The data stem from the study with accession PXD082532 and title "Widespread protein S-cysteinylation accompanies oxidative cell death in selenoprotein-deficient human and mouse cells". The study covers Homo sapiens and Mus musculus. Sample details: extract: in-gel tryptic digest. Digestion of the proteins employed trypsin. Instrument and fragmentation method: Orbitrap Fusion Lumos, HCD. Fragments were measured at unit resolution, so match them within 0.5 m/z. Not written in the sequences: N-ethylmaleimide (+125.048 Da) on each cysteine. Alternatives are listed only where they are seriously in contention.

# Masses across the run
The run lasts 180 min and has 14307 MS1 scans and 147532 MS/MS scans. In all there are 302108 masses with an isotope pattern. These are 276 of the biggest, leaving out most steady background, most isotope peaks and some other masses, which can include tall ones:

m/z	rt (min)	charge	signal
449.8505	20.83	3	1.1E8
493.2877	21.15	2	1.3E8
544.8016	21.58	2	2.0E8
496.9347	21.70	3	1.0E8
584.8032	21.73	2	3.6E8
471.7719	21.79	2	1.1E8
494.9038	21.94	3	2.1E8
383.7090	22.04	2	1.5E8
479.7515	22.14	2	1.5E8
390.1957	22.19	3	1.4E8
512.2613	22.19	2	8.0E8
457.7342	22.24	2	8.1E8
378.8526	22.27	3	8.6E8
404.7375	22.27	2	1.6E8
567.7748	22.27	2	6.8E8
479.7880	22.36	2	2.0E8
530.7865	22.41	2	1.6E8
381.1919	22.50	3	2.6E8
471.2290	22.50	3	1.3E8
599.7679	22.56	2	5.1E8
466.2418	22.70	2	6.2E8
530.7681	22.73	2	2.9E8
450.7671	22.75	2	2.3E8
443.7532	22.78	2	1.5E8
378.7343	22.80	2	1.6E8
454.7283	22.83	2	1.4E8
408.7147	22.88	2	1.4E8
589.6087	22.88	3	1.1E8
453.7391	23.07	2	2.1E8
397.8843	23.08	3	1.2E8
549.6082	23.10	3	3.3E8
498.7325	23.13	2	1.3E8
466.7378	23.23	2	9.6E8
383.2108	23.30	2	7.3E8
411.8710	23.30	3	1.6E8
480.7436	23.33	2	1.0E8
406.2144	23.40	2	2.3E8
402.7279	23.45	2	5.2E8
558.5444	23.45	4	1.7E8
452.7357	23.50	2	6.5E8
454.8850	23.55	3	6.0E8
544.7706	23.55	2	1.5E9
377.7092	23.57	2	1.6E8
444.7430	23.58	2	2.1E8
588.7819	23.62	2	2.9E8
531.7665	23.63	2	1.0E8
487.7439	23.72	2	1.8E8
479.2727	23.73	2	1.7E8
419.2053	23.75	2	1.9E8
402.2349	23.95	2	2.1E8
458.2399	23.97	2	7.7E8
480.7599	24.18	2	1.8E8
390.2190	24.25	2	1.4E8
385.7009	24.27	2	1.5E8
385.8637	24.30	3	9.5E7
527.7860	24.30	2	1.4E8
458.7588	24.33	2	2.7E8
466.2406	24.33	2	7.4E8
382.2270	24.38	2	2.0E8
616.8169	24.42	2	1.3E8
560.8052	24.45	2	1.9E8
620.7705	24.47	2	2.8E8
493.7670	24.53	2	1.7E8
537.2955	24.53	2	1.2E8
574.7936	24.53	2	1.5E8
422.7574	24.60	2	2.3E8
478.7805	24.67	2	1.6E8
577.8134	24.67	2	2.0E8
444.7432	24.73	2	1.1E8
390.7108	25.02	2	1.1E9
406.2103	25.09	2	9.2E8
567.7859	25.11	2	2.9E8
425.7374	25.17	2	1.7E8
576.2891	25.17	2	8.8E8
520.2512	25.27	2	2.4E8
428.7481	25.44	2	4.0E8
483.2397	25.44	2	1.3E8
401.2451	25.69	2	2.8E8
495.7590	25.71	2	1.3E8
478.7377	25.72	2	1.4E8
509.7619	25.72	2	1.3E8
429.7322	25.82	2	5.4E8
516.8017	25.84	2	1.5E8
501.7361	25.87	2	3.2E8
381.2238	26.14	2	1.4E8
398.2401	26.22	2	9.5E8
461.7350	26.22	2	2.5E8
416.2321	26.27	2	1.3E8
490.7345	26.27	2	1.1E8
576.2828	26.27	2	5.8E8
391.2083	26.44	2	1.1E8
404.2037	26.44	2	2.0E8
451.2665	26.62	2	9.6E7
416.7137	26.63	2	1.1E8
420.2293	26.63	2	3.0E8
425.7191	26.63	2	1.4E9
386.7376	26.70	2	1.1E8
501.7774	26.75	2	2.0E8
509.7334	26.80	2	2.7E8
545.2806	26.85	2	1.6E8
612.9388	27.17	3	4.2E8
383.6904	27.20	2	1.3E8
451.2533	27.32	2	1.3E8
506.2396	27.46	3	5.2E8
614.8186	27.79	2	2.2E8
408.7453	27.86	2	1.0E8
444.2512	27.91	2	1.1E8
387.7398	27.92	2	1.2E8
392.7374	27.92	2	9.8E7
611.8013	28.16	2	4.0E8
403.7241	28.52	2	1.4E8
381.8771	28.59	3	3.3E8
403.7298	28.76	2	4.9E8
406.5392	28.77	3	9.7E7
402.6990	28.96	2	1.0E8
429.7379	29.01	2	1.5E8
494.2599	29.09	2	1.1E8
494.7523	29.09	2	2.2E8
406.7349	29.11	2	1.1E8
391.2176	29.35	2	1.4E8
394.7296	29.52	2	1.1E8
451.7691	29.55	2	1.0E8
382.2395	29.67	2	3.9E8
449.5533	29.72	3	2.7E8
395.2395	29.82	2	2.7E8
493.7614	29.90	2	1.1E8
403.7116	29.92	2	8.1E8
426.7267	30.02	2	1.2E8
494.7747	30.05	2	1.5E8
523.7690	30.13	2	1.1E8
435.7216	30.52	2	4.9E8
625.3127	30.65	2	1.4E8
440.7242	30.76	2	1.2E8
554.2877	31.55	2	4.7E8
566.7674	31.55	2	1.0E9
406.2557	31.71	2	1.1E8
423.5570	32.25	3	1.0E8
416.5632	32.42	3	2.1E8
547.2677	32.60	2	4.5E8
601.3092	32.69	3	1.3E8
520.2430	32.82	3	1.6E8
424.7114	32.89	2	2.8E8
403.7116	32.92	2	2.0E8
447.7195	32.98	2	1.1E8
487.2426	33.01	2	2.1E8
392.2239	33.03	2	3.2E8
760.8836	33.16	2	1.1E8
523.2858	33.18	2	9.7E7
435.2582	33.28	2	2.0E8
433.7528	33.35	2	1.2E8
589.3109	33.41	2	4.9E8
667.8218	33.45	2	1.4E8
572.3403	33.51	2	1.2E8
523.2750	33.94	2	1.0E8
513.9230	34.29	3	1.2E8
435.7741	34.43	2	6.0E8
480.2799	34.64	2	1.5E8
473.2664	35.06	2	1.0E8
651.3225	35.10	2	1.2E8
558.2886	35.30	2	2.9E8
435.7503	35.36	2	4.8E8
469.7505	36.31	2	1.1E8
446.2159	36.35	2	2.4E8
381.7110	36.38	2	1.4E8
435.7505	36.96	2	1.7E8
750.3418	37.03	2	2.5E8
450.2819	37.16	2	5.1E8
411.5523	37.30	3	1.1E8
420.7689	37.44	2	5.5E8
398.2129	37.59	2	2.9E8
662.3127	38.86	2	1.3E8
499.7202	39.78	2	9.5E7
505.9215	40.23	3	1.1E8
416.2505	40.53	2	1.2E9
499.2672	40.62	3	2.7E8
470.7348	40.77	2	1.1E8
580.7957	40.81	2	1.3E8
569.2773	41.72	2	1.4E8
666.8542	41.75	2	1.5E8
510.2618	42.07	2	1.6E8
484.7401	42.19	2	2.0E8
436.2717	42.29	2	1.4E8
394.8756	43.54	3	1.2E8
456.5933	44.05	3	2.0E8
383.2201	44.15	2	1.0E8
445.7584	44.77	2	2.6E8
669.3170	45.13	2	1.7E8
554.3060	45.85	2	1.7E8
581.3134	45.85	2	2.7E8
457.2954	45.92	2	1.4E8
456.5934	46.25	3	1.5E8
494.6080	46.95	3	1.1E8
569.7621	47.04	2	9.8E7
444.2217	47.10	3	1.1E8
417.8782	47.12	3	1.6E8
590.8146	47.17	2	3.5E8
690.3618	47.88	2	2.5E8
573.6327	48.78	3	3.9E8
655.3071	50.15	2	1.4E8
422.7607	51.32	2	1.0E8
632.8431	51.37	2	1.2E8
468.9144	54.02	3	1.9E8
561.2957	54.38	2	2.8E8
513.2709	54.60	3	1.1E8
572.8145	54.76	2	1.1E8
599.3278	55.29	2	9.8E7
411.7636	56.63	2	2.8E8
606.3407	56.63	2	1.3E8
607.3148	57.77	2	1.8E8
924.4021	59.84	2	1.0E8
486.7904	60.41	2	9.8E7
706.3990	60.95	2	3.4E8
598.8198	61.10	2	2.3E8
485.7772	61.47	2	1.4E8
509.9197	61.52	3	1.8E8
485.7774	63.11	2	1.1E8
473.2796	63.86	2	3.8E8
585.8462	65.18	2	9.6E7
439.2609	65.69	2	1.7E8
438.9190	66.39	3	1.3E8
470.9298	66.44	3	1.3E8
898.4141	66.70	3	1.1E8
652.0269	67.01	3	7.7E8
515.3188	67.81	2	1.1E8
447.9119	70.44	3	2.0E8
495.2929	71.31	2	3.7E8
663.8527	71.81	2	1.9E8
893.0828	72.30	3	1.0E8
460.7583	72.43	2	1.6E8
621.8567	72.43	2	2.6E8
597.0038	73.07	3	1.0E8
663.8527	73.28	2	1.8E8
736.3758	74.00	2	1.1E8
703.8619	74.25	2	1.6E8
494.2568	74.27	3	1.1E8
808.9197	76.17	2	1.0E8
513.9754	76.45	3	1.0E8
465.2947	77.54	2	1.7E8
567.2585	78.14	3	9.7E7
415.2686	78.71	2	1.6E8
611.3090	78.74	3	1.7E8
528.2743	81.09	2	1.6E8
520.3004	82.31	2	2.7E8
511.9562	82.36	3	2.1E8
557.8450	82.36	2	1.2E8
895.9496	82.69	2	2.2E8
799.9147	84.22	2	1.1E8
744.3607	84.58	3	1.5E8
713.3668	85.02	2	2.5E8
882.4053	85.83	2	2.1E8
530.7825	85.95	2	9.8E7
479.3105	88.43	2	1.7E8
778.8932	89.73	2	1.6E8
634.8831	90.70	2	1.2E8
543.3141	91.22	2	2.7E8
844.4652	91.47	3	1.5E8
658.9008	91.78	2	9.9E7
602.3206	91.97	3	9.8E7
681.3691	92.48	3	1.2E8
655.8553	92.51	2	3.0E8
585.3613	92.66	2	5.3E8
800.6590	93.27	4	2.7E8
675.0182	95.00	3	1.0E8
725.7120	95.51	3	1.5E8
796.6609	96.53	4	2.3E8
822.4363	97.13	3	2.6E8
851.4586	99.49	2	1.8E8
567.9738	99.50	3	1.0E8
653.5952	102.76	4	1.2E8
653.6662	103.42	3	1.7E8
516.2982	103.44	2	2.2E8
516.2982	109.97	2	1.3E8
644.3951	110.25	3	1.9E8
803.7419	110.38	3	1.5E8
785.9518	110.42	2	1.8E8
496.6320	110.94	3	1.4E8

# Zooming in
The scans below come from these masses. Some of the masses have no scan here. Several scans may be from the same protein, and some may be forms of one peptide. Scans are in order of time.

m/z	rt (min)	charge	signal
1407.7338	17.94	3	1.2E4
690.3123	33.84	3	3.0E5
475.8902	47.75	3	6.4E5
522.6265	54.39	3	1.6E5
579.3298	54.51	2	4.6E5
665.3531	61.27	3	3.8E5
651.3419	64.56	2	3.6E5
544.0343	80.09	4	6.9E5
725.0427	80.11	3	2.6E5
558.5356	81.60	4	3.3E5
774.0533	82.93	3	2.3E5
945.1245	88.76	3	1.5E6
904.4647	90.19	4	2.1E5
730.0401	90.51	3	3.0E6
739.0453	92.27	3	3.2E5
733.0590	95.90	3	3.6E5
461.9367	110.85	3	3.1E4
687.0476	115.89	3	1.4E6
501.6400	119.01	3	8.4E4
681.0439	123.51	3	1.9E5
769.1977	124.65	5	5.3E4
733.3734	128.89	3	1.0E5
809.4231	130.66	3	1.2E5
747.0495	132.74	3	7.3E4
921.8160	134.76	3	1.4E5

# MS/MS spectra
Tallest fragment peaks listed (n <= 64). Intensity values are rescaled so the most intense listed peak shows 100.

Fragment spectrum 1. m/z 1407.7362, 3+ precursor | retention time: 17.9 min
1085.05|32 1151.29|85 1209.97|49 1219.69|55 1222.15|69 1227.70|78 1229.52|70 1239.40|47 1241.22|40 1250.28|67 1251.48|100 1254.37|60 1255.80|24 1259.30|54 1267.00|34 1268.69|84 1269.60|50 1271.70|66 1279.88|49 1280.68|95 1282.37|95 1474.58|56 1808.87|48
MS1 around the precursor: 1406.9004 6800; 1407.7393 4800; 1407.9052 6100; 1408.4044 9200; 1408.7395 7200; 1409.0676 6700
Peak labels: nothing assigned
Candidate peptides: no peptide assigned

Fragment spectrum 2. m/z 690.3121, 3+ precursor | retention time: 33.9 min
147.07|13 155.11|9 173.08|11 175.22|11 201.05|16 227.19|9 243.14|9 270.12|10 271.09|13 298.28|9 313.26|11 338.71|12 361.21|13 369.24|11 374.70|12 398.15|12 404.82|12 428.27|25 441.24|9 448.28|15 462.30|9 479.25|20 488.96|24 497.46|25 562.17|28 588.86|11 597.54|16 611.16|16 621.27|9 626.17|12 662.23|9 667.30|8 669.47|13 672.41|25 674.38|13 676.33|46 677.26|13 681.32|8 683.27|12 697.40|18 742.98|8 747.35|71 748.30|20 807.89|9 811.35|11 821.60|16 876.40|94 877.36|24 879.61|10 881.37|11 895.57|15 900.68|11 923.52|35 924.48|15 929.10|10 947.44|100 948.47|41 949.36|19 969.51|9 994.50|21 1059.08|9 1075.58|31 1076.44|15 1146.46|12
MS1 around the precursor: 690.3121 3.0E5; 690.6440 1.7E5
Peak labels:
m/z 947.44: y8
m/z 876.40: y7
m/z 747.35: y6
m/z 676.33: y5
m/z 948.47: y8 isotope
m/z 923.52: b9
m/z 1075.58: y9
m/z 428.27: b4
m/z 877.36: y7 isotope
m/z 488.96: b10-H2O++
m/z 994.50: b10
m/z 748.30: y6 isotope
m/z 697.40: b7 or b14++
m/z 821.60: y15++
m/z 597.54: b12++
m/z 924.48: b9 isotope
m/z 1076.44: y9 isotope
m/z 448.28: y4
m/z 361.21: y3
m/z 677.26: y5 isotope
m/z 338.71: y5++
m/z 1146.46: y10
m/z 175.22: y1
m/z 811.35: b15++
m/z 313.26: b3
m/z 462.30: b9++
Candidate peptides:
1. IKADPDGPEAQAEACSGER | 99%
From: H/ACA ribonucleoprotein complex subunit 2 (NHP2, Q9NX24, Homo sapiens)

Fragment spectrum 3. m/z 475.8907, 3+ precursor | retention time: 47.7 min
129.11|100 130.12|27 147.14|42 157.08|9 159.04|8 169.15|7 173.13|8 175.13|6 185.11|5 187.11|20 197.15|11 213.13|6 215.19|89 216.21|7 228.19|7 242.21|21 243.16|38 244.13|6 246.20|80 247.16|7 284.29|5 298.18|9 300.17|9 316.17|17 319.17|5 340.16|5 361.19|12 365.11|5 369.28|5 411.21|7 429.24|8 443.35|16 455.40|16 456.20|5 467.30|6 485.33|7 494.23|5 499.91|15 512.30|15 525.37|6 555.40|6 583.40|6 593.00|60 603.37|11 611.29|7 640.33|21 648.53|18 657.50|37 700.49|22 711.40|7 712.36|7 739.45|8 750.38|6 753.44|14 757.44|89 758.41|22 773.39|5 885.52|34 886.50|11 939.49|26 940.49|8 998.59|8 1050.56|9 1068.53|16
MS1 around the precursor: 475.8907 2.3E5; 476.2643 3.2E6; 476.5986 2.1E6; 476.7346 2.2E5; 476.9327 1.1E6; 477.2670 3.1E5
Peak labels:
m/z 129.11: y1-H2O
m/z 215.19: b3++
m/z 147.14: y1
m/z 640.33: b10++
m/z 361.19: y6++
m/z 429.24: b3
m/z 467.30: b7++
Candidate peptides:
1. (ac)-EEKM(ox)EDIFAQK | 90%
From: 1-phosphatidylinositol 3-phosphate 5-kinase (PIKFYVE, Q9Y2I7, Homo sapiens)

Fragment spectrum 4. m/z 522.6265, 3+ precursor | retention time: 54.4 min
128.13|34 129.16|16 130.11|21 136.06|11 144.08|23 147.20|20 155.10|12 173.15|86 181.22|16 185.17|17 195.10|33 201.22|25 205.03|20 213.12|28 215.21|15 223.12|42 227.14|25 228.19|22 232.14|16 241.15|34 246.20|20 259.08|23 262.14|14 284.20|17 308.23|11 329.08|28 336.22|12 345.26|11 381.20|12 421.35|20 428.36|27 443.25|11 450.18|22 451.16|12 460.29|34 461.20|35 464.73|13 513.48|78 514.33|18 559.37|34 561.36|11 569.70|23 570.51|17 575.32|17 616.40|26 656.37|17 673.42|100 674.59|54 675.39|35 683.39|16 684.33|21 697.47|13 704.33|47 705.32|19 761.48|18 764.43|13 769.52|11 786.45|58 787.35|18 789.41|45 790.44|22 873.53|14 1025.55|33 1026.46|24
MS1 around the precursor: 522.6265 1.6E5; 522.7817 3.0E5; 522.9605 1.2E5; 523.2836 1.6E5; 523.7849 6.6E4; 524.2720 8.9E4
Peak labels:
m/z 173.15: a2
m/z 513.48: y9++
m/z 704.33: y6
m/z 1025.55: y9
m/z 329.08: b3
m/z 428.36: b4
m/z 201.22: b2
m/z 1026.46: y9 isotope
m/z 569.70: y10++
m/z 259.08: y2-NH3
m/z 421.35: y7++
m/z 705.32: y6 isotope
m/z 575.32: y5
m/z 683.39: y12++
m/z 464.73: y8++
m/z 345.26: y3-H2O
Candidate peptides:
1. SIQVLPSHELVSTR | 99%
From: 1-phosphatidylinositol 3-phosphate 5-kinase (PIKFYVE, Q9Y2I7, Homo sapiens)

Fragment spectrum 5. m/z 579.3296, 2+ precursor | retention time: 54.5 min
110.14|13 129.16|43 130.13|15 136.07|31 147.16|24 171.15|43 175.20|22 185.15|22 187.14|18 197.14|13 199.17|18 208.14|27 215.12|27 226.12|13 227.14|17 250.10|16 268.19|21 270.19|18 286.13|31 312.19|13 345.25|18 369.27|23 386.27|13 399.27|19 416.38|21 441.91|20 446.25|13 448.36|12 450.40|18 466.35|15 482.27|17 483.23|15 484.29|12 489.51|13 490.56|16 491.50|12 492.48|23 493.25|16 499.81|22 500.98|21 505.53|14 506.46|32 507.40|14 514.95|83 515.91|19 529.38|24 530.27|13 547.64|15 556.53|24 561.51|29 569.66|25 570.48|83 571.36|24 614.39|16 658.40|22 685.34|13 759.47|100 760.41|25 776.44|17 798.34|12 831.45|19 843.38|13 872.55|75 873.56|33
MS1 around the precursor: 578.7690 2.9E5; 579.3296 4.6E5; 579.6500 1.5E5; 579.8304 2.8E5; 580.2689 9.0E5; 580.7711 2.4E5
Peak labels:
m/z 759.47: y6
m/z 570.48: p-H2O++
m/z 872.55: y7
m/z 873.56: y7 isotope
m/z 286.13: b2
m/z 760.41: y6 isotope
m/z 529.38: y4
m/z 658.40: y5
m/z 175.20: y1
m/z 416.38: y3
m/z 268.19: b2-H2O
m/z 399.27: b3
m/z 270.19: y2-H2O
m/z 482.27: b4-H2O
Candidate peptides:
1. (ac)-DKLTELQLR | 80%
2. DK(ac)LTELQLR | 5%
Localization is not certain.
From: Transmembrane emp24 domain-containing protein 4 (TMED4, Q7Z7H5, Homo sapiens)

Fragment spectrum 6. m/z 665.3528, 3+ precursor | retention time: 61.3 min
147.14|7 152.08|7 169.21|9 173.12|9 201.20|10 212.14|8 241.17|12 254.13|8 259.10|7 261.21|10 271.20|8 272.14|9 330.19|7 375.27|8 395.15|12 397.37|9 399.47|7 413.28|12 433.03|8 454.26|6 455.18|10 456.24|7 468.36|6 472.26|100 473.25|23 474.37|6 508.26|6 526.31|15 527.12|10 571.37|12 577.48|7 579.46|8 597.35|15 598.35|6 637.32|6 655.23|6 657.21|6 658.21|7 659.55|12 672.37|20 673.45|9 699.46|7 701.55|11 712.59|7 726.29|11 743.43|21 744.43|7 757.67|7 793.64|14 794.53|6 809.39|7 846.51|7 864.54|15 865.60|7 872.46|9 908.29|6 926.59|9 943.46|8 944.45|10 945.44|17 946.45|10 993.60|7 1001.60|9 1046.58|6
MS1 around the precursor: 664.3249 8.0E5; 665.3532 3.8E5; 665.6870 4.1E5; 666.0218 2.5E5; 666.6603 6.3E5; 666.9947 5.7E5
Peak labels:
m/z 472.26: y4
m/z 473.25: y4 isotope
m/z 743.43: y7
m/z 672.37: y6
m/z 864.54: b8
m/z 597.35: b5
m/z 526.31: b4
m/z 793.64: b7
m/z 571.37: y5
m/z 413.28: b3
m/z 659.55: p-H2O+++
m/z 455.18: y4-NH3
m/z 261.21: y2
m/z 673.45: y6 isotope
m/z 872.46: y8
m/z 1001.60: y9
m/z 272.14: a2
m/z 397.37: b7++
m/z 375.27: y3
m/z 579.46: b5-H2O
m/z 147.14: y1
m/z 993.60: b9
m/z 846.51: b8-H2O
m/z 865.60: b8 isotope
m/z 699.46: y13++
m/z 744.43: y7 isotope
m/z 712.59: b13++
m/z 598.35: b5 isotope
m/z 508.26: b4-H2O
m/z 794.53: b7 isotope
m/z 454.26: y4-H2O
Candidate peptides:
1. (ac)-EKLIAPVAEEEATVPNNK | 65%
From: L-lactate dehydrogenase B chain (LDHB, P07195, Homo sapiens), if the peptide is right

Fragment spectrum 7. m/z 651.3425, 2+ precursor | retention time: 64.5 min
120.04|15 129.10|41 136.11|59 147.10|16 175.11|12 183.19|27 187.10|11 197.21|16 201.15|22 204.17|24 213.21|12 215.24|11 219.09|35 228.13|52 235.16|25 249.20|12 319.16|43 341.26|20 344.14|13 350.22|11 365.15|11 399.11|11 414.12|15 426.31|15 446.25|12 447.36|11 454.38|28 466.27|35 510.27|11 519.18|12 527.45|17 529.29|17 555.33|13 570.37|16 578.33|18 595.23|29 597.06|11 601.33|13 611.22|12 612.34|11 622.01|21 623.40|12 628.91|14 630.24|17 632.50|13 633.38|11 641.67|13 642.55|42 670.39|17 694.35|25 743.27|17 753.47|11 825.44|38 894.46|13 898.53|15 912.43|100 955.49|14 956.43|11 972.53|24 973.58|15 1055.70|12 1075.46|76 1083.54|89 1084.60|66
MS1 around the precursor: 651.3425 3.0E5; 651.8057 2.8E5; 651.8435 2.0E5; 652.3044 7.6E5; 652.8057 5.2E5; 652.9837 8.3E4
Peak labels:
m/z 1083.54: b9
m/z 1084.60: b9 isotope
m/z 642.55: p-H2O++
m/z 219.09: y2
m/z 454.38: b4
m/z 201.15: y2-H2O
m/z 341.26: b3
m/z 670.39: b6
m/z 426.31: a4
m/z 898.53: b7
m/z 955.49: b8
m/z 555.33: b5
m/z 956.43: b8 isotope
Candidate peptides:
1. KIVITDCGQLS | 99%
From: Peptidyl-prolyl cis-trans isomerase F, mitochondrial (PPIF, P30405, Homo sapiens)

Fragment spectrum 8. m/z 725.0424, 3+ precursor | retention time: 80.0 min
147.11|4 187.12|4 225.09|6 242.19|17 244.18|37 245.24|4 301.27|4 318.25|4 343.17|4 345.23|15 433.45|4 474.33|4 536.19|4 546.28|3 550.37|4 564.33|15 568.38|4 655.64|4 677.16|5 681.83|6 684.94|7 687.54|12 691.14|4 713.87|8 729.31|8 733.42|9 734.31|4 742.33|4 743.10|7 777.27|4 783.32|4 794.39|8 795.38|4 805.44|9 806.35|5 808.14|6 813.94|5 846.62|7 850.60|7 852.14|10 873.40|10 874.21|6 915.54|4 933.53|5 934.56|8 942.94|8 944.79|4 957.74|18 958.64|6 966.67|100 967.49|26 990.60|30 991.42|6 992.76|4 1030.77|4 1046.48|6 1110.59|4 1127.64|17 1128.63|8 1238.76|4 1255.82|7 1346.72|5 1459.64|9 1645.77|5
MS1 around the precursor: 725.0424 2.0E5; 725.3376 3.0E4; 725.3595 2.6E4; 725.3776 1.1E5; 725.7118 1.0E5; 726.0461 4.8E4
Peak labels:
m/z 966.67: y17++
m/z 244.18: y2
m/z 990.60: y9
m/z 957.74: y17-H2O++
m/z 242.19: b2
m/z 1127.64: y10
m/z 345.23: y3
m/z 564.33: y10++
m/z 687.54: y18+++
m/z 873.40: y15++
m/z 733.42: y6
m/z 805.44: b7
m/z 1128.63: y10 isotope
m/z 794.39: b14++
m/z 684.94: y12++
m/z 846.62: y7
m/z 1255.82: y11
m/z 991.42: y9 isotope
m/z 1046.48: b9
m/z 808.14: y14++
m/z 225.09: b2-NH3
m/z 806.35: b7 isotope
m/z 933.53: y8
m/z 1030.77: y18++
m/z 742.33: y13++
m/z 1110.59: y10-NH3
m/z 147.11: y1
m/z 734.31: y6 isotope
m/z 568.38: y5-H2O
Candidate peptides:
1. LKGEMMDLQHGSLFLQTPK | 99%
From: L-lactate dehydrogenase B chain (LDHB, P07195, Homo sapiens)

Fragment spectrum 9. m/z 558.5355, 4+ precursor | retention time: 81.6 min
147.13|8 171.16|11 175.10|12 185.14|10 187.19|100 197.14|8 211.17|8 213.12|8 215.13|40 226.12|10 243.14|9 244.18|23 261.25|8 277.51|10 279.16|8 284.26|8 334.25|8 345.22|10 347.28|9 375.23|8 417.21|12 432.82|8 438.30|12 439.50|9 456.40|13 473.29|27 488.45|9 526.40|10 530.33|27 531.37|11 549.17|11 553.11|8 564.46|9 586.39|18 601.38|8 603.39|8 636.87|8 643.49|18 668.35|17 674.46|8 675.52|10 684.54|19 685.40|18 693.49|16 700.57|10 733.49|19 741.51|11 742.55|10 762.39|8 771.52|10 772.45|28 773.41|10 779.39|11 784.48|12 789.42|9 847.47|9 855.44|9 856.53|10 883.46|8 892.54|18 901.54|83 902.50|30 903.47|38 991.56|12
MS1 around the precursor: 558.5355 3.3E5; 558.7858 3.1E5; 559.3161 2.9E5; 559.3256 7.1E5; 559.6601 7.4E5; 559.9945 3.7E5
Relative to scan 8, the neutral mass is about 58.01 Da heavier. Recurring here: that scan's y1, y2, y3, y6 and y10++.
Peak labels:
m/z 473.29: y4
m/z 244.18: y2
m/z 733.49: y6
m/z 586.39: y5
m/z 693.49: b12++
m/z 171.16: b3++
m/z 345.22: y3
m/z 564.46: y10++
m/z 553.11: b9++
m/z 601.38: b5
m/z 147.13: y1
m/z 284.26: b2
Candidate peptides:
1. (ac)-LKGEMM(ox)DLQHGSLFLQTPK | 75%
2. (ac)-LKGEM(ox)MDLQHGSLFLQTPK | 15%
Localization is not certain.
From: L-lactate dehydrogenase B chain (LDHB, P07195, Homo sapiens)

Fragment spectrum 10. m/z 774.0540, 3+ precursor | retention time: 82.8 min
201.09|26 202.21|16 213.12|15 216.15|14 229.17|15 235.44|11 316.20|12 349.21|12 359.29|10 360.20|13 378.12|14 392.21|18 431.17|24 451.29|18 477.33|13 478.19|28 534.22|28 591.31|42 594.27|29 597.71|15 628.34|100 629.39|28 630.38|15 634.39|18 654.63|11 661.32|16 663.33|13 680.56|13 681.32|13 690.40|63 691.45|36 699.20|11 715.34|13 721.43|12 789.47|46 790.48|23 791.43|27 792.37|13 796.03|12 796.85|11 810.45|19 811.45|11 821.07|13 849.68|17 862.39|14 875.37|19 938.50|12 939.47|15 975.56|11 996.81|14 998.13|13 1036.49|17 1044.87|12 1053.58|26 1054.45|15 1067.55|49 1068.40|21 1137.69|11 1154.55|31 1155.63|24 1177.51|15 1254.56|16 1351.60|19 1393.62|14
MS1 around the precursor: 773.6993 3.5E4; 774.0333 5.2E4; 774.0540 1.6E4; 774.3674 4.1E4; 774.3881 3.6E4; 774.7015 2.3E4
Peak labels: nothing assigned
Candidate peptides: not identified

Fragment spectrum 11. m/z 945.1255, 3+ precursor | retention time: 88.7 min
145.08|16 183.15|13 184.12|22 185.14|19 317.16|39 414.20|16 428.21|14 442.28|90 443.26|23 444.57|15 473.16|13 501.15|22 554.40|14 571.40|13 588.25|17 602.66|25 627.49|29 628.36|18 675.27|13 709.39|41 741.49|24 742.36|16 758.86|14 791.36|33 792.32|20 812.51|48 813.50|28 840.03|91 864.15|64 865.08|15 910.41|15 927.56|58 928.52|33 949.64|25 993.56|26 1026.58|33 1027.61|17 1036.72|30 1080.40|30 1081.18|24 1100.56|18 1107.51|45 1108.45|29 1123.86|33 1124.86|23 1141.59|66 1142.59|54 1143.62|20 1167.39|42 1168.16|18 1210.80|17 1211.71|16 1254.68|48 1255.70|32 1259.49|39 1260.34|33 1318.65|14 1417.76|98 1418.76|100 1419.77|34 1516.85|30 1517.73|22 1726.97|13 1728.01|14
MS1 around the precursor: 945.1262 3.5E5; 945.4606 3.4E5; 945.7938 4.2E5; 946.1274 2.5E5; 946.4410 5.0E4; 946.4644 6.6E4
Peak labels:
m/z 1418.76: y13 isotope
m/z 1417.76: y13
m/z 840.03: y25+++
m/z 442.28: y4
m/z 1141.59: y11
m/z 864.15: y16++
m/z 927.56: y9
m/z 1142.59: y11 isotope
m/z 1254.68: y12
m/z 812.51: y8
m/z 1107.51: b13
m/z 1167.39: y23++
m/z 317.16: b4
m/z 1259.49: y25++
m/z 928.52: y9 isotope
m/z 1123.86: y22++
m/z 1026.58: y10
m/z 1255.70: y12 isotope
m/z 1080.40: y21++
m/z 1036.72: y20++
m/z 1516.85: y14
m/z 627.49: y6
m/z 1108.45: b13 isotope
m/z 813.50: y8 isotope
m/z 602.66: b14++
m/z 949.64: y18++
m/z 741.49: y7
m/z 443.26: y4 isotope
m/z 501.15: b6
m/z 1517.73: y14 isotope
m/z 184.12: b3-H2O
m/z 1210.80: y24++
m/z 588.25: b7
m/z 1027.61: y10 isotope
m/z 414.20: b5
m/z 145.08: b2
m/z 910.41: y9-NH3
m/z 758.86: y14++
m/z 554.40: b13++
m/z 1728.01: y16 isotope
m/z 571.40: y11++
m/z 1726.97: y16
m/z 675.27: b8
Candidate peptides:
1. GSGDPSSSSSSGNPLVYLDVDANGKPLGR | 99%
From: Peptidyl-prolyl cis-trans isomerase F, mitochondrial (PPIF, P30405, Homo sapiens)

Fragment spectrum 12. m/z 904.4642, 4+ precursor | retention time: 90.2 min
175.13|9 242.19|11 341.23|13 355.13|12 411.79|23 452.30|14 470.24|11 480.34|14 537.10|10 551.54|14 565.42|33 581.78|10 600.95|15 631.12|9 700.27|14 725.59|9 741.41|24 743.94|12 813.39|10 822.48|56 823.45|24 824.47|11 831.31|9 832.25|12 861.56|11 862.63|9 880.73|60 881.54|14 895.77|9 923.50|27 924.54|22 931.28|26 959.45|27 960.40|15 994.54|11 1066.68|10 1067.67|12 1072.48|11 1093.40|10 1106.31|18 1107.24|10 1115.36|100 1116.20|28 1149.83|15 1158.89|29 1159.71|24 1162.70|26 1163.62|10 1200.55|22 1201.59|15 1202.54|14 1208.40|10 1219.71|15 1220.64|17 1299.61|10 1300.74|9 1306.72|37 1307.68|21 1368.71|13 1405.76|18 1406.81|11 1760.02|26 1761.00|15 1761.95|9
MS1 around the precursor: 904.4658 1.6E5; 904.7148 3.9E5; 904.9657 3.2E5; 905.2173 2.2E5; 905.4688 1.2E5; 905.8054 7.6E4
Peak labels:
m/z 1115.36: y23++
m/z 822.48: y7
m/z 1306.72: y13
m/z 565.42: b11++
m/z 1158.89: y24++
m/z 959.45: b9
m/z 923.50: y8
m/z 1162.70: y11
m/z 1760.02: y18
m/z 931.28: y19++
m/z 823.45: y7 isotope
m/z 411.79: y7++
m/z 1200.55: b12
m/z 1307.68: y13 isotope
m/z 1405.76: y14
m/z 1106.31: b24-H3PO4++ or y23-H2O++
m/z 1761.00: y18 isotope
m/z 1201.59: b12 isotope
m/z 1149.83: b25-H3PO4++ or y24-H2O++
m/z 960.40: b9 isotope
m/z 600.95: b12++
m/z 1219.71: y12
m/z 700.27: b7-H2O
m/z 480.34: b9++
m/z 1368.71: b14-H2O
m/z 832.25: y17++
m/z 743.94: y23+++ or y15-H2O++
m/z 1072.48: b10
m/z 994.54: y9
m/z 1406.81: y14 isotope
m/z 1208.40: y25++
m/z 537.10: b10++
m/z 1299.61: b13
m/z 1163.62: y11 isotope
m/z 1066.68: y22++
m/z 813.39: b8-H2O
m/z 631.12: b6
m/z 831.31: b8
m/z 175.13: y1
m/z 1300.74: b13 isotope
Candidate peptides:
1. AHSS(ph)PASLQLGAVSPGTLTPTGVVSGPAATPTAQHLR | 75%
2. AHS(ph)SPASLQLGAVSPGTLTPTGVVSGPAATPTAQHLR | 25%
Localization is not certain.
From: Transcriptional coactivator YAP1 (YAP1, P46937, Homo sapiens)

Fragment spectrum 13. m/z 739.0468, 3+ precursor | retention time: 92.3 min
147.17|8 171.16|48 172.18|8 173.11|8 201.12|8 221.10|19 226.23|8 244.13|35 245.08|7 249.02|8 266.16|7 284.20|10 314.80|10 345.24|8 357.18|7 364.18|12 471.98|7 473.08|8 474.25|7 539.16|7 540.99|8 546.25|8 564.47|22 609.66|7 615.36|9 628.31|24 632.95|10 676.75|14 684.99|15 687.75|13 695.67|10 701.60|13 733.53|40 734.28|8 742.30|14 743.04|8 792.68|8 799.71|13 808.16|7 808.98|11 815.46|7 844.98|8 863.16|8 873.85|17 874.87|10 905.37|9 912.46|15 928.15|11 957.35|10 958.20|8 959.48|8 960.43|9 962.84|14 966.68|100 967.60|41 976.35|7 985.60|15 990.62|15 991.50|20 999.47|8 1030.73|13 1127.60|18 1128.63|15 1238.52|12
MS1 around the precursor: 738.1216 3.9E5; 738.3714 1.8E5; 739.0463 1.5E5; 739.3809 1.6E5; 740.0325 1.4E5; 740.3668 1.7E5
Relative to scan 8, this peptide measures about 42.01 Da heavier. Recurring here: that scan's y10, y10++, y12++, y14++, y15++, y17++, y18++ and y18+++. Shifted by that mass, divided by the ion's charge: that scan's b2 to 284.20, b14++ to 815.46.
Peak labels:
m/z 966.68: y17++
m/z 171.16: b3++
m/z 733.53: y6
m/z 244.13: y2
m/z 628.31: y11++
m/z 564.47: y10++
m/z 1127.60: y10
m/z 873.85: y15++
m/z 990.62: y9
m/z 1128.63: y10 isotope
m/z 684.99: y12++
m/z 742.30: y13++ or b13++
m/z 1030.73: y18++
m/z 687.75: y18+++
m/z 284.20: b2
m/z 632.95: b11-H2O++
m/z 960.43: b8
m/z 147.17: y1
m/z 345.24: y3
m/z 473.08: y4
m/z 226.23: y2-H2O
m/z 863.16: b15-H2O++
m/z 808.16: y14++
m/z 266.16: b2-H2O
m/z 815.46: b14++
m/z 539.16: y14+++
Candidate peptides:
1. (ac)-LKGEMMDLQHGSLFLQTPK | 70%
2. LK(ac)GEMMDLQHGSLFLQTPK | 15%
Localization is not certain.
From: L-lactate dehydrogenase B chain (LDHB, P07195, Homo sapiens)

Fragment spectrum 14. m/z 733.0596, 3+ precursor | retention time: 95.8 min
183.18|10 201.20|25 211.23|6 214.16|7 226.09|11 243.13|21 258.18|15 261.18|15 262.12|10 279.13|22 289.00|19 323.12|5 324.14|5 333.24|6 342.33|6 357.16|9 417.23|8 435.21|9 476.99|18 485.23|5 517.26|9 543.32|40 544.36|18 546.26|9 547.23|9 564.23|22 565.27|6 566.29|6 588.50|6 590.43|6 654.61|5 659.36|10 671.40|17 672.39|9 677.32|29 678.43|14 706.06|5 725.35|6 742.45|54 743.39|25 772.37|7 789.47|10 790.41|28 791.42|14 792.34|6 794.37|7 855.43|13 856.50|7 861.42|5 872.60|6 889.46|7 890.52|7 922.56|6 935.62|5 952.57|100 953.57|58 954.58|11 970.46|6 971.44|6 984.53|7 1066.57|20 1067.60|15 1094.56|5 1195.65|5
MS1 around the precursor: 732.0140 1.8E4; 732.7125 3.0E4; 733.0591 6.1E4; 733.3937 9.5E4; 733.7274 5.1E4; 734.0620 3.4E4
Peak labels:
m/z 952.57: y9
m/z 953.57: y9 isotope
m/z 742.45: y7
m/z 543.32: y5
m/z 677.32: b5
m/z 790.41: b6
m/z 743.39: y7 isotope
m/z 279.13: a2
m/z 564.23: b4
m/z 1066.57: y10
m/z 476.99: y9++
m/z 544.36: y5 isotope
m/z 671.40: y6
m/z 1067.60: y10 isotope
m/z 678.43: b5 isotope
m/z 791.42: b6 isotope
m/z 855.43: y8
m/z 659.36: b5-H2O
m/z 262.12: y2
m/z 435.21: b3
m/z 547.23: b4-NH3
m/z 546.26: b4-H2O
m/z 672.39: y6 isotope
m/z 417.23: b3-H2O
m/z 772.37: b6-H2O
m/z 856.50: y8 isotope
m/z 889.46: b7
m/z 725.35: y7-NH3
m/z 565.27: b4 isotope
m/z 333.24: y3
m/z 935.62: y9-NH3
Candidate peptides:
1. (ac)-TYQELLVNQNPIAQPLASR | 70%
From: H/ACA ribonucleoprotein complex subunit 2 (NHP2, Q9NX24, Homo sapiens), if the peptide is right

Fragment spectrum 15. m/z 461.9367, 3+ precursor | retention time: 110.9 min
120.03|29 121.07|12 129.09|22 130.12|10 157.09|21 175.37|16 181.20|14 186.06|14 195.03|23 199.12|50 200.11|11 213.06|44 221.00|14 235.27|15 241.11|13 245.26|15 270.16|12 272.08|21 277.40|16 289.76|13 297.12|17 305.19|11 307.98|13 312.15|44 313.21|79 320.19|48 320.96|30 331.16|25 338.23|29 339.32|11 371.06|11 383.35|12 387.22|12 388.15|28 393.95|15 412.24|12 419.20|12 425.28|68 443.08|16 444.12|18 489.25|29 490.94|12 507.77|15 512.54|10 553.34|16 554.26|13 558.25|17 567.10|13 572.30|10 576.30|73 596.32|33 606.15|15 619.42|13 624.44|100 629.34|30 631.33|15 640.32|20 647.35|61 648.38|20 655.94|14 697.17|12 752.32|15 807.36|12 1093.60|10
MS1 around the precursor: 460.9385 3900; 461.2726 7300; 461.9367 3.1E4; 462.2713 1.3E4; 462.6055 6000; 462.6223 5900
Peak labels:
m/z 624.44: b6
m/z 576.30: y5
m/z 425.28: b4
m/z 647.35: y6
m/z 312.15: b3
m/z 213.06: b2
m/z 596.32: b12-H2O++
m/z 489.25: y4
m/z 388.15: y3
m/z 157.09: y1-H2O
m/z 272.08: y2-NH3
m/z 648.38: y6 isotope
m/z 558.25: y5-H2O
m/z 553.34: b5
m/z 245.26: y4++
Candidate peptides:
1. (ac)-VAVLQALASTVNR | 90%
From: Small ribosomal subunit protein mS39 (PTCD3, Q96EY7, Homo sapiens)

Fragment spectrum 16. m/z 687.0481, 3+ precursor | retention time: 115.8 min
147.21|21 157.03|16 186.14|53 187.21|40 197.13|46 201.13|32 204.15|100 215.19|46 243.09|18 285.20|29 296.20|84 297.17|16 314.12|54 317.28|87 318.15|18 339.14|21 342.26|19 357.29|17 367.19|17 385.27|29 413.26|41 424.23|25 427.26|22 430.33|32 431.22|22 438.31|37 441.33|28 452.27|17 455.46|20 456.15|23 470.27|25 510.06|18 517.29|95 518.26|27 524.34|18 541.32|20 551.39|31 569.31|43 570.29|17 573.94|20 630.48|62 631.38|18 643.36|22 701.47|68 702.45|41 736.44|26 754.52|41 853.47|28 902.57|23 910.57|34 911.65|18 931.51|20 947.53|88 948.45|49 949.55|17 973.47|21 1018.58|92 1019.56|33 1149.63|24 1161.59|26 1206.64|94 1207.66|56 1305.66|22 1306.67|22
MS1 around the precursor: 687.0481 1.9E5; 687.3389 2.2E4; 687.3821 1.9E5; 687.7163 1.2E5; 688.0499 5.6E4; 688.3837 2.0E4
Peak labels:
m/z 204.15: y2
m/z 517.29: y5
m/z 317.28: y3
m/z 296.20: b3-H2O
m/z 701.47: y7
m/z 630.48: y6
m/z 186.14: y2-H2O
m/z 197.13: b2-H2O
m/z 215.19: b2
m/z 569.31: b6
m/z 413.26: b4
m/z 754.52: b8
m/z 910.57: b10
m/z 430.33: y4
m/z 551.39: b6-H2O
m/z 385.27: a4
m/z 853.47: b9
m/z 518.26: y5 isotope
m/z 470.27: b5
m/z 643.36: y12-H2O++
m/z 427.26: b9++
m/z 147.21: y1
m/z 631.38: y6 isotope
m/z 911.65: b10 isotope
m/z 570.29: b6 isotope
m/z 452.27: b5-H2O
Candidate peptides:
1. ITVVGVGQVGM(ox)ACAISILGK selected as M+2 | 99%
From: L-lactate dehydrogenase B chain (LDHB, P07195, Homo sapiens)

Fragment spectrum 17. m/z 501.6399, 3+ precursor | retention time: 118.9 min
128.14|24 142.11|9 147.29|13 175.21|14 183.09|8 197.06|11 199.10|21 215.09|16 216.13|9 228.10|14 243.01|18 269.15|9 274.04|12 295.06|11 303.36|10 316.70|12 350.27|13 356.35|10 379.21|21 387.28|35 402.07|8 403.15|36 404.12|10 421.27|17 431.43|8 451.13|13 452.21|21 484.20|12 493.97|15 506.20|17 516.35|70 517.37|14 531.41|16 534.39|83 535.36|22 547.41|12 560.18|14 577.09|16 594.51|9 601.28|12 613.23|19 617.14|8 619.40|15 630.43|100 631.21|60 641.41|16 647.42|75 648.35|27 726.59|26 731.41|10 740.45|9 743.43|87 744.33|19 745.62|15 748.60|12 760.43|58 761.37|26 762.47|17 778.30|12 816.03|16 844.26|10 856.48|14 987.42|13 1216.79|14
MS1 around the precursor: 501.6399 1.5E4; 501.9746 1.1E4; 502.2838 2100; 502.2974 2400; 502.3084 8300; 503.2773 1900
Peak labels:
m/z 630.43: y5
m/z 743.43: y6
m/z 534.39: b5
m/z 647.42: b6
m/z 516.35: y4
m/z 760.43: b7
m/z 403.15: b4-H2O
m/z 387.28: y3
m/z 648.35: b6 isotope
m/z 761.37: b7 isotope
m/z 128.14: a1
m/z 535.36: b5 isotope
m/z 744.33: y6 isotope
m/z 421.27: b4
m/z 856.48: y7
m/z 175.21: y1
m/z 517.37: y4 isotope
m/z 147.29: b2++
m/z 350.27: b3
m/z 404.12: b4-H2O isotope
Candidate peptides:
1. (ac)-IHGALLILNELVR | 90%
From: Serine/threonine-protein kinase mTOR (MTOR, P42345, Homo sapiens)

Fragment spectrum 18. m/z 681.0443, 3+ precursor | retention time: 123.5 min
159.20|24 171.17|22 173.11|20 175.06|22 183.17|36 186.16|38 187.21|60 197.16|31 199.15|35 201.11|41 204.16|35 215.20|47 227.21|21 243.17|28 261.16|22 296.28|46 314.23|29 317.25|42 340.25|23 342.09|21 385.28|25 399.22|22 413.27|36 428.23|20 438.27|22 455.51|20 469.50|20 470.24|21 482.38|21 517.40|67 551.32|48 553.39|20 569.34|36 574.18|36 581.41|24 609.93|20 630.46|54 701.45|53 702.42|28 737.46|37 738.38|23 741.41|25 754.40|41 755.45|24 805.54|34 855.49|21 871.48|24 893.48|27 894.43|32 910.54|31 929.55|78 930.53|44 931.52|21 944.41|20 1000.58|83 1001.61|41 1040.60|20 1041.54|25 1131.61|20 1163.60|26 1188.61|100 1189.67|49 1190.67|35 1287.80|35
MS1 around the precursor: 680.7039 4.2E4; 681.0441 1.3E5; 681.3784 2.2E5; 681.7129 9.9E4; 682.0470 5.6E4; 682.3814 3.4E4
Peak labels:
m/z 1188.61: y11
m/z 1000.58: y9
m/z 929.55: y8
m/z 517.40: y5
m/z 187.21: a2
m/z 630.46: y6
m/z 701.45: y7
m/z 1189.67: y11 isotope
m/z 215.20: b2
m/z 930.53: y8 isotope
m/z 317.25: y3
m/z 1001.61: y9 isotope
m/z 754.40: b8
m/z 186.16: y2-H2O
m/z 569.34: b6
m/z 413.27: b4
m/z 204.16: y2
m/z 1287.80: y12
m/z 197.16: b2-H2O
m/z 910.54: b10
m/z 314.23: b3
m/z 702.42: y7 isotope
m/z 893.48: b10-NH3
m/z 385.28: a4
m/z 1041.54: b11
m/z 159.20: y3++
m/z 755.45: b8 isotope
m/z 470.24: b5
m/z 855.49: y17-H2O++
m/z 1131.61: y10
Candidate peptides:
1. ITVVGVGQVGMACAISILGK | 99%
From: L-lactate dehydrogenase B chain (LDHB, P07195, Homo sapiens)

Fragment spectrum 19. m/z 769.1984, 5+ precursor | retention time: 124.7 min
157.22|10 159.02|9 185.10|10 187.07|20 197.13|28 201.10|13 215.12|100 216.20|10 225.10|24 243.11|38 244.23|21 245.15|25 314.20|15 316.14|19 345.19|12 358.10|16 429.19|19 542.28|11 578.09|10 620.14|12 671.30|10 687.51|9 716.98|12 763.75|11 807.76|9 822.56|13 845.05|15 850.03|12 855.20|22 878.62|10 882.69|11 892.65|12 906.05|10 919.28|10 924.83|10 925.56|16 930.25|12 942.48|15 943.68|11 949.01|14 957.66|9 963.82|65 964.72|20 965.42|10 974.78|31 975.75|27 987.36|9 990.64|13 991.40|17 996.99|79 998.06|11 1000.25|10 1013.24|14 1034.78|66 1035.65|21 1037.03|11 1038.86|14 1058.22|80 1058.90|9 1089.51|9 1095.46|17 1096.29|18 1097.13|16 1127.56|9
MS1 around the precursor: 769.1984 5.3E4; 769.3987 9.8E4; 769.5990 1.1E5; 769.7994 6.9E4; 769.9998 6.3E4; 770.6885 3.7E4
Peak labels:
m/z 215.12: a2
m/z 1058.22: y28+++
m/z 996.99: y26+++
m/z 963.82: y25+++
m/z 243.11: b2
m/z 974.78: y17++
m/z 225.10: b2-H2O
m/z 429.19: b4
m/z 314.20: b3
m/z 1038.86: y18++
m/z 990.64: y9
m/z 345.19: y3
m/z 671.30: b6
m/z 1127.56: y10
Candidate peptides:
1. (ac)-SLADELALVDVLEDKLKGEM(ox)MDLQHGSLFLQTPK | 25%
2. (ac)-SLADELALVDVLEDKLKGEMM(ox)DLQHGSLFLQTPK | 10%
Localization is not certain.
From: L-lactate dehydrogenase B chain (LDHB, P07195, Homo sapiens), if the peptide is right

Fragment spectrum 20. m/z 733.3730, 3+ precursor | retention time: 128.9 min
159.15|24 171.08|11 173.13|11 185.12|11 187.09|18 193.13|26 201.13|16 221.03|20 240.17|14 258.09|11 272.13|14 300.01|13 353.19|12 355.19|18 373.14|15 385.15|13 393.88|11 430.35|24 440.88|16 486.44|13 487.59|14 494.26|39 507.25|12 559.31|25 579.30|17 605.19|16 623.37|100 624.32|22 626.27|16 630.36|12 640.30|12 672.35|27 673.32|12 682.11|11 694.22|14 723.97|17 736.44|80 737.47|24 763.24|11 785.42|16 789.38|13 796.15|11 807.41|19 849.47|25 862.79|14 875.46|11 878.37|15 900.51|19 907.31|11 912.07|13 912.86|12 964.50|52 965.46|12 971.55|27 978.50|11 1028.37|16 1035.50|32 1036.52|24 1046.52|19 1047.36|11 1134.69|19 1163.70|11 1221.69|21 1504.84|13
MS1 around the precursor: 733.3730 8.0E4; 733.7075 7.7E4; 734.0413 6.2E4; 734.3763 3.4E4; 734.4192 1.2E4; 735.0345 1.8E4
Peak labels:
m/z 623.37: y5
m/z 736.44: y6
m/z 964.50: y8
m/z 494.26: y4
m/z 1035.50: y9
m/z 193.13: a2
m/z 849.47: y7
m/z 737.47: y6 isotope
m/z 1036.52: y9 isotope
m/z 159.15: immonium W
m/z 624.32: y5 isotope
m/z 1221.69: y11
m/z 221.03: b2
m/z 1134.69: y10
m/z 807.41: b7
m/z 1046.52: b10-H2O
m/z 694.22: b6
m/z 789.38: b7-H2O
m/z 1504.84: y14
m/z 965.46: y8 isotope
m/z 1163.70: b11
m/z 1047.36: b10-H2O isotope
Candidate peptides:
1. GYTN(deam)WAIGLSVADLIESM(ox)LK | 95%
From: L-lactate dehydrogenase B chain (LDHB, P07195, Homo sapiens)

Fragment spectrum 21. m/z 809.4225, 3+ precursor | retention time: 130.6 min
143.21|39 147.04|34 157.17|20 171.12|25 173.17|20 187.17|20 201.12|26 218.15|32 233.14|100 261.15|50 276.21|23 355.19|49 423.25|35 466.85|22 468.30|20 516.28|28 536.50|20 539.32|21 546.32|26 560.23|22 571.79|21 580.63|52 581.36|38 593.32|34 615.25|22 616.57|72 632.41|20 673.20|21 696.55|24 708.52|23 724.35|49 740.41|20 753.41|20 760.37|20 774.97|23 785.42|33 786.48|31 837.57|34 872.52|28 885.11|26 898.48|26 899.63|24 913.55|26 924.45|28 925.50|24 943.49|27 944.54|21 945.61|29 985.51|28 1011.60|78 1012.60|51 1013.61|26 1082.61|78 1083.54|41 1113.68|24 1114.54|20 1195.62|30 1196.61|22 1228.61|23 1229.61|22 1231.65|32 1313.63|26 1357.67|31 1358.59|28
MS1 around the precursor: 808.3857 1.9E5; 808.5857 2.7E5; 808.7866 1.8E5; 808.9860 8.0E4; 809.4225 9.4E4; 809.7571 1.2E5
Peak labels: nothing assigned
Candidate peptides: no peptide assigned

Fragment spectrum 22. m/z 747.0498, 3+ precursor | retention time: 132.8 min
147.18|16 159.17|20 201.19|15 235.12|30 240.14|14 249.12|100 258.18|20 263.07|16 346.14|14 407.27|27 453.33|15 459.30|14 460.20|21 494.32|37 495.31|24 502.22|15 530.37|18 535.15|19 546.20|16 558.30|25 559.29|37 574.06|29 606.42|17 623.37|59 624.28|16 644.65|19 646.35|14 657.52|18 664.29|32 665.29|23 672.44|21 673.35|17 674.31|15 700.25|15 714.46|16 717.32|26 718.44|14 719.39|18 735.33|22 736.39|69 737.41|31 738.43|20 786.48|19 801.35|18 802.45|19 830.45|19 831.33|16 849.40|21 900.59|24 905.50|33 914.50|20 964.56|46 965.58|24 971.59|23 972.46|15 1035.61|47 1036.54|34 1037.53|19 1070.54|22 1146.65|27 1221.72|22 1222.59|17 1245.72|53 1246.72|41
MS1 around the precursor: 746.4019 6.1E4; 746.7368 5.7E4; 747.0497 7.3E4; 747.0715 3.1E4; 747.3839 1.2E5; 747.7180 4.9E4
Compared with scan 20, the neutral mass is about 41.03 Da heavier. Shared peaks include scan 20's y4, y5, y6, y7, y8, y9 and y11. Shifted by that mass: that scan's b6 to 735.33.
Peak labels:
m/z 736.39: y6
m/z 623.37: y5
m/z 1035.61: y9
m/z 964.56: y8
m/z 494.32: y4
m/z 1036.54: y9 isotope
m/z 905.50: b8
m/z 664.29: b5
m/z 737.41: y6 isotope
m/z 235.12: a2
m/z 407.27: y3
m/z 717.32: b6-H2O
m/z 965.58: y8 isotope
m/z 1070.54: y19++
m/z 1221.72: y11
m/z 735.33: b6
m/z 849.40: y7
m/z 460.20: b4-H2O
m/z 159.17: immonium W
m/z 830.45: b7-H2O
m/z 719.39: y6-NH3
m/z 1222.59: y11 isotope
m/z 624.28: y5 isotope
m/z 263.07: b2
m/z 147.18: y1
m/z 646.35: b5-H2O
m/z 346.14: b3-H2O
Candidate peptides:
1. (ac)-GYTNWAIGLSVADLIESM(ox)LK | 75%
From: L-lactate dehydrogenase B chain (LDHB, P07195, Homo sapiens), if the peptide is right

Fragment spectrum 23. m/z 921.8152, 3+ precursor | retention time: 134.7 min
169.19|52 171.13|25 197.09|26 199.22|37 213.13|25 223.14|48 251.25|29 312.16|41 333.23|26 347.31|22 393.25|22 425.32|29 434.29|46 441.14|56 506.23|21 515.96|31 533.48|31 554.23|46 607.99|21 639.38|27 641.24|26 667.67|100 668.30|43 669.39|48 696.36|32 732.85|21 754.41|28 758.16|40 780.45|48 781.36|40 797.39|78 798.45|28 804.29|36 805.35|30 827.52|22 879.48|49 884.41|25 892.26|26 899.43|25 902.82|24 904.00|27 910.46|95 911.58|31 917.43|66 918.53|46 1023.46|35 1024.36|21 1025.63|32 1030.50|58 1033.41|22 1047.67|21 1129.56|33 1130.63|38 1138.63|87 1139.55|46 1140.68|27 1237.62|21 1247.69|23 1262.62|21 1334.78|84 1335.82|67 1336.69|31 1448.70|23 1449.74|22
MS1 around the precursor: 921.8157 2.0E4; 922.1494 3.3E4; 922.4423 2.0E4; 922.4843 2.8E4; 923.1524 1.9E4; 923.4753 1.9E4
Peak labels:
m/z 667.67: y11++
m/z 910.46: y7
m/z 1138.63: y9
m/z 1334.78: y11
m/z 797.39: y6
m/z 1335.82: y11 isotope
m/z 917.43: b7
m/z 1030.50: b8
m/z 223.14: a2
m/z 434.29: y3
m/z 1139.55: y9 isotope
m/z 918.53: b7 isotope
m/z 804.29: b6
m/z 1023.46: y8
m/z 1129.56: b9
m/z 696.36: y5
m/z 1025.63: b18-H2O++
m/z 533.48: y4
m/z 911.58: y7 isotope
m/z 251.25: b2
m/z 798.45: y6 isotope
m/z 333.23: y2
m/z 899.43: b7-H2O
m/z 1448.70: y12
m/z 1449.74: y12 isotope
m/z 1024.36: y8 isotope
m/z 1237.62: y10
Candidate peptides:
1. YSPDCIIIVVSNPVDILTYVTWK | 99%
From: L-lactate dehydrogenase B chain (LDHB, P07195, Homo sapiens)

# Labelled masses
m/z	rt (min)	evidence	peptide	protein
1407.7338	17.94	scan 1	unknown	-
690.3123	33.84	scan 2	IKADPDGPEAQAEACSGER	NHP2
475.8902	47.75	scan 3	(ac)-EEKM(ox)EDIFAQK	PIKFYVE
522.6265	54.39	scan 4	SIQVLPSHELVSTR	PIKFYVE
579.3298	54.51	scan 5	(ac)-DKLTELQLR (site uncertain)	TMED4
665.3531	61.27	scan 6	(ac)-EKLIAPVAEEEATVPNNK (uncertain)	LDHB, if the peptide is right
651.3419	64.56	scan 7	KIVITDCGQLS	PPIF
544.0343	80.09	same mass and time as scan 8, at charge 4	LKGEMMDLQHGSLFLQTPK	LDHB
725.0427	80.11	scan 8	LKGEMMDLQHGSLFLQTPK	LDHB
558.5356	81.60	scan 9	(ac)-LKGEMM(ox)DLQHGSLFLQTPK (site uncertain)	LDHB
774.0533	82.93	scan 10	unknown	-
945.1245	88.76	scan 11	GSGDPSSSSSSGNPLVYLDVDANGKPLGR	PPIF
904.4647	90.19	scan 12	AHSS(ph)PASLQLGAVSPGTLTPTGVVSGPAATPTAQHLR (site uncertain)	YAP1
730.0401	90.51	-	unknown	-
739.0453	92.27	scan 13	(ac)-LKGEMMDLQHGSLFLQTPK (site uncertain)	LDHB
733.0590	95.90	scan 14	(ac)-TYQELLVNQNPIAQPLASR (uncertain)	NHP2, if the peptide is right
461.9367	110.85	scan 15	(ac)-VAVLQALASTVNR	PTCD3
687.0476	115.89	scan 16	ITVVGVGQVGM(ox)ACAISILGK selected as M+2	LDHB
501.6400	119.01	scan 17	(ac)-IHGALLILNELVR	MTOR
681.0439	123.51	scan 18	ITVVGVGQVGMACAISILGK	LDHB
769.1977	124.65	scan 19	(ac)-SLADELALVDVLEDKLKGEM(ox)MDLQHGSLFLQTPK (only a guess)	LDHB, if the peptide is right
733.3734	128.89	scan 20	GYTN(deam)WAIGLSVADLIESM(ox)LK	LDHB
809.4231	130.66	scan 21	unknown	-
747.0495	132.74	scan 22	(ac)-GYTNWAIGLSVADLIESM(ox)LK (uncertain)	LDHB, if the peptide is right
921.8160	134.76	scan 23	YSPDCIIIVVSNPVDILTYVTWK	LDHB

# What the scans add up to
- Scans 3 and 4: 2 peptides of 1-phosphatidylinositol 3-phosphate 5-kinase (PIKFYVE, Q9Y2I7, Homo sapiens). These scans cover residues 1124-1137 and 1444-1454 of its 2098 residues.
- Scans 7 and 11: 2 peptides of Peptidyl-prolyl cis-trans isomerase F, mitochondrial (PPIF, P30405, Homo sapiens). These scans cover residues 33-61 and 197-207 of its 207 residues.
- Scans 8, 9, 13, 16, 18, 20 and 23: 4 peptides of L-lactate dehydrogenase B chain (LDHB, P07195, Homo sapiens). These scans cover residues 24-43, 59-77, 128-150 and 247-266 of its 334 residues. Scans 6, 19 and 22 may belong here too.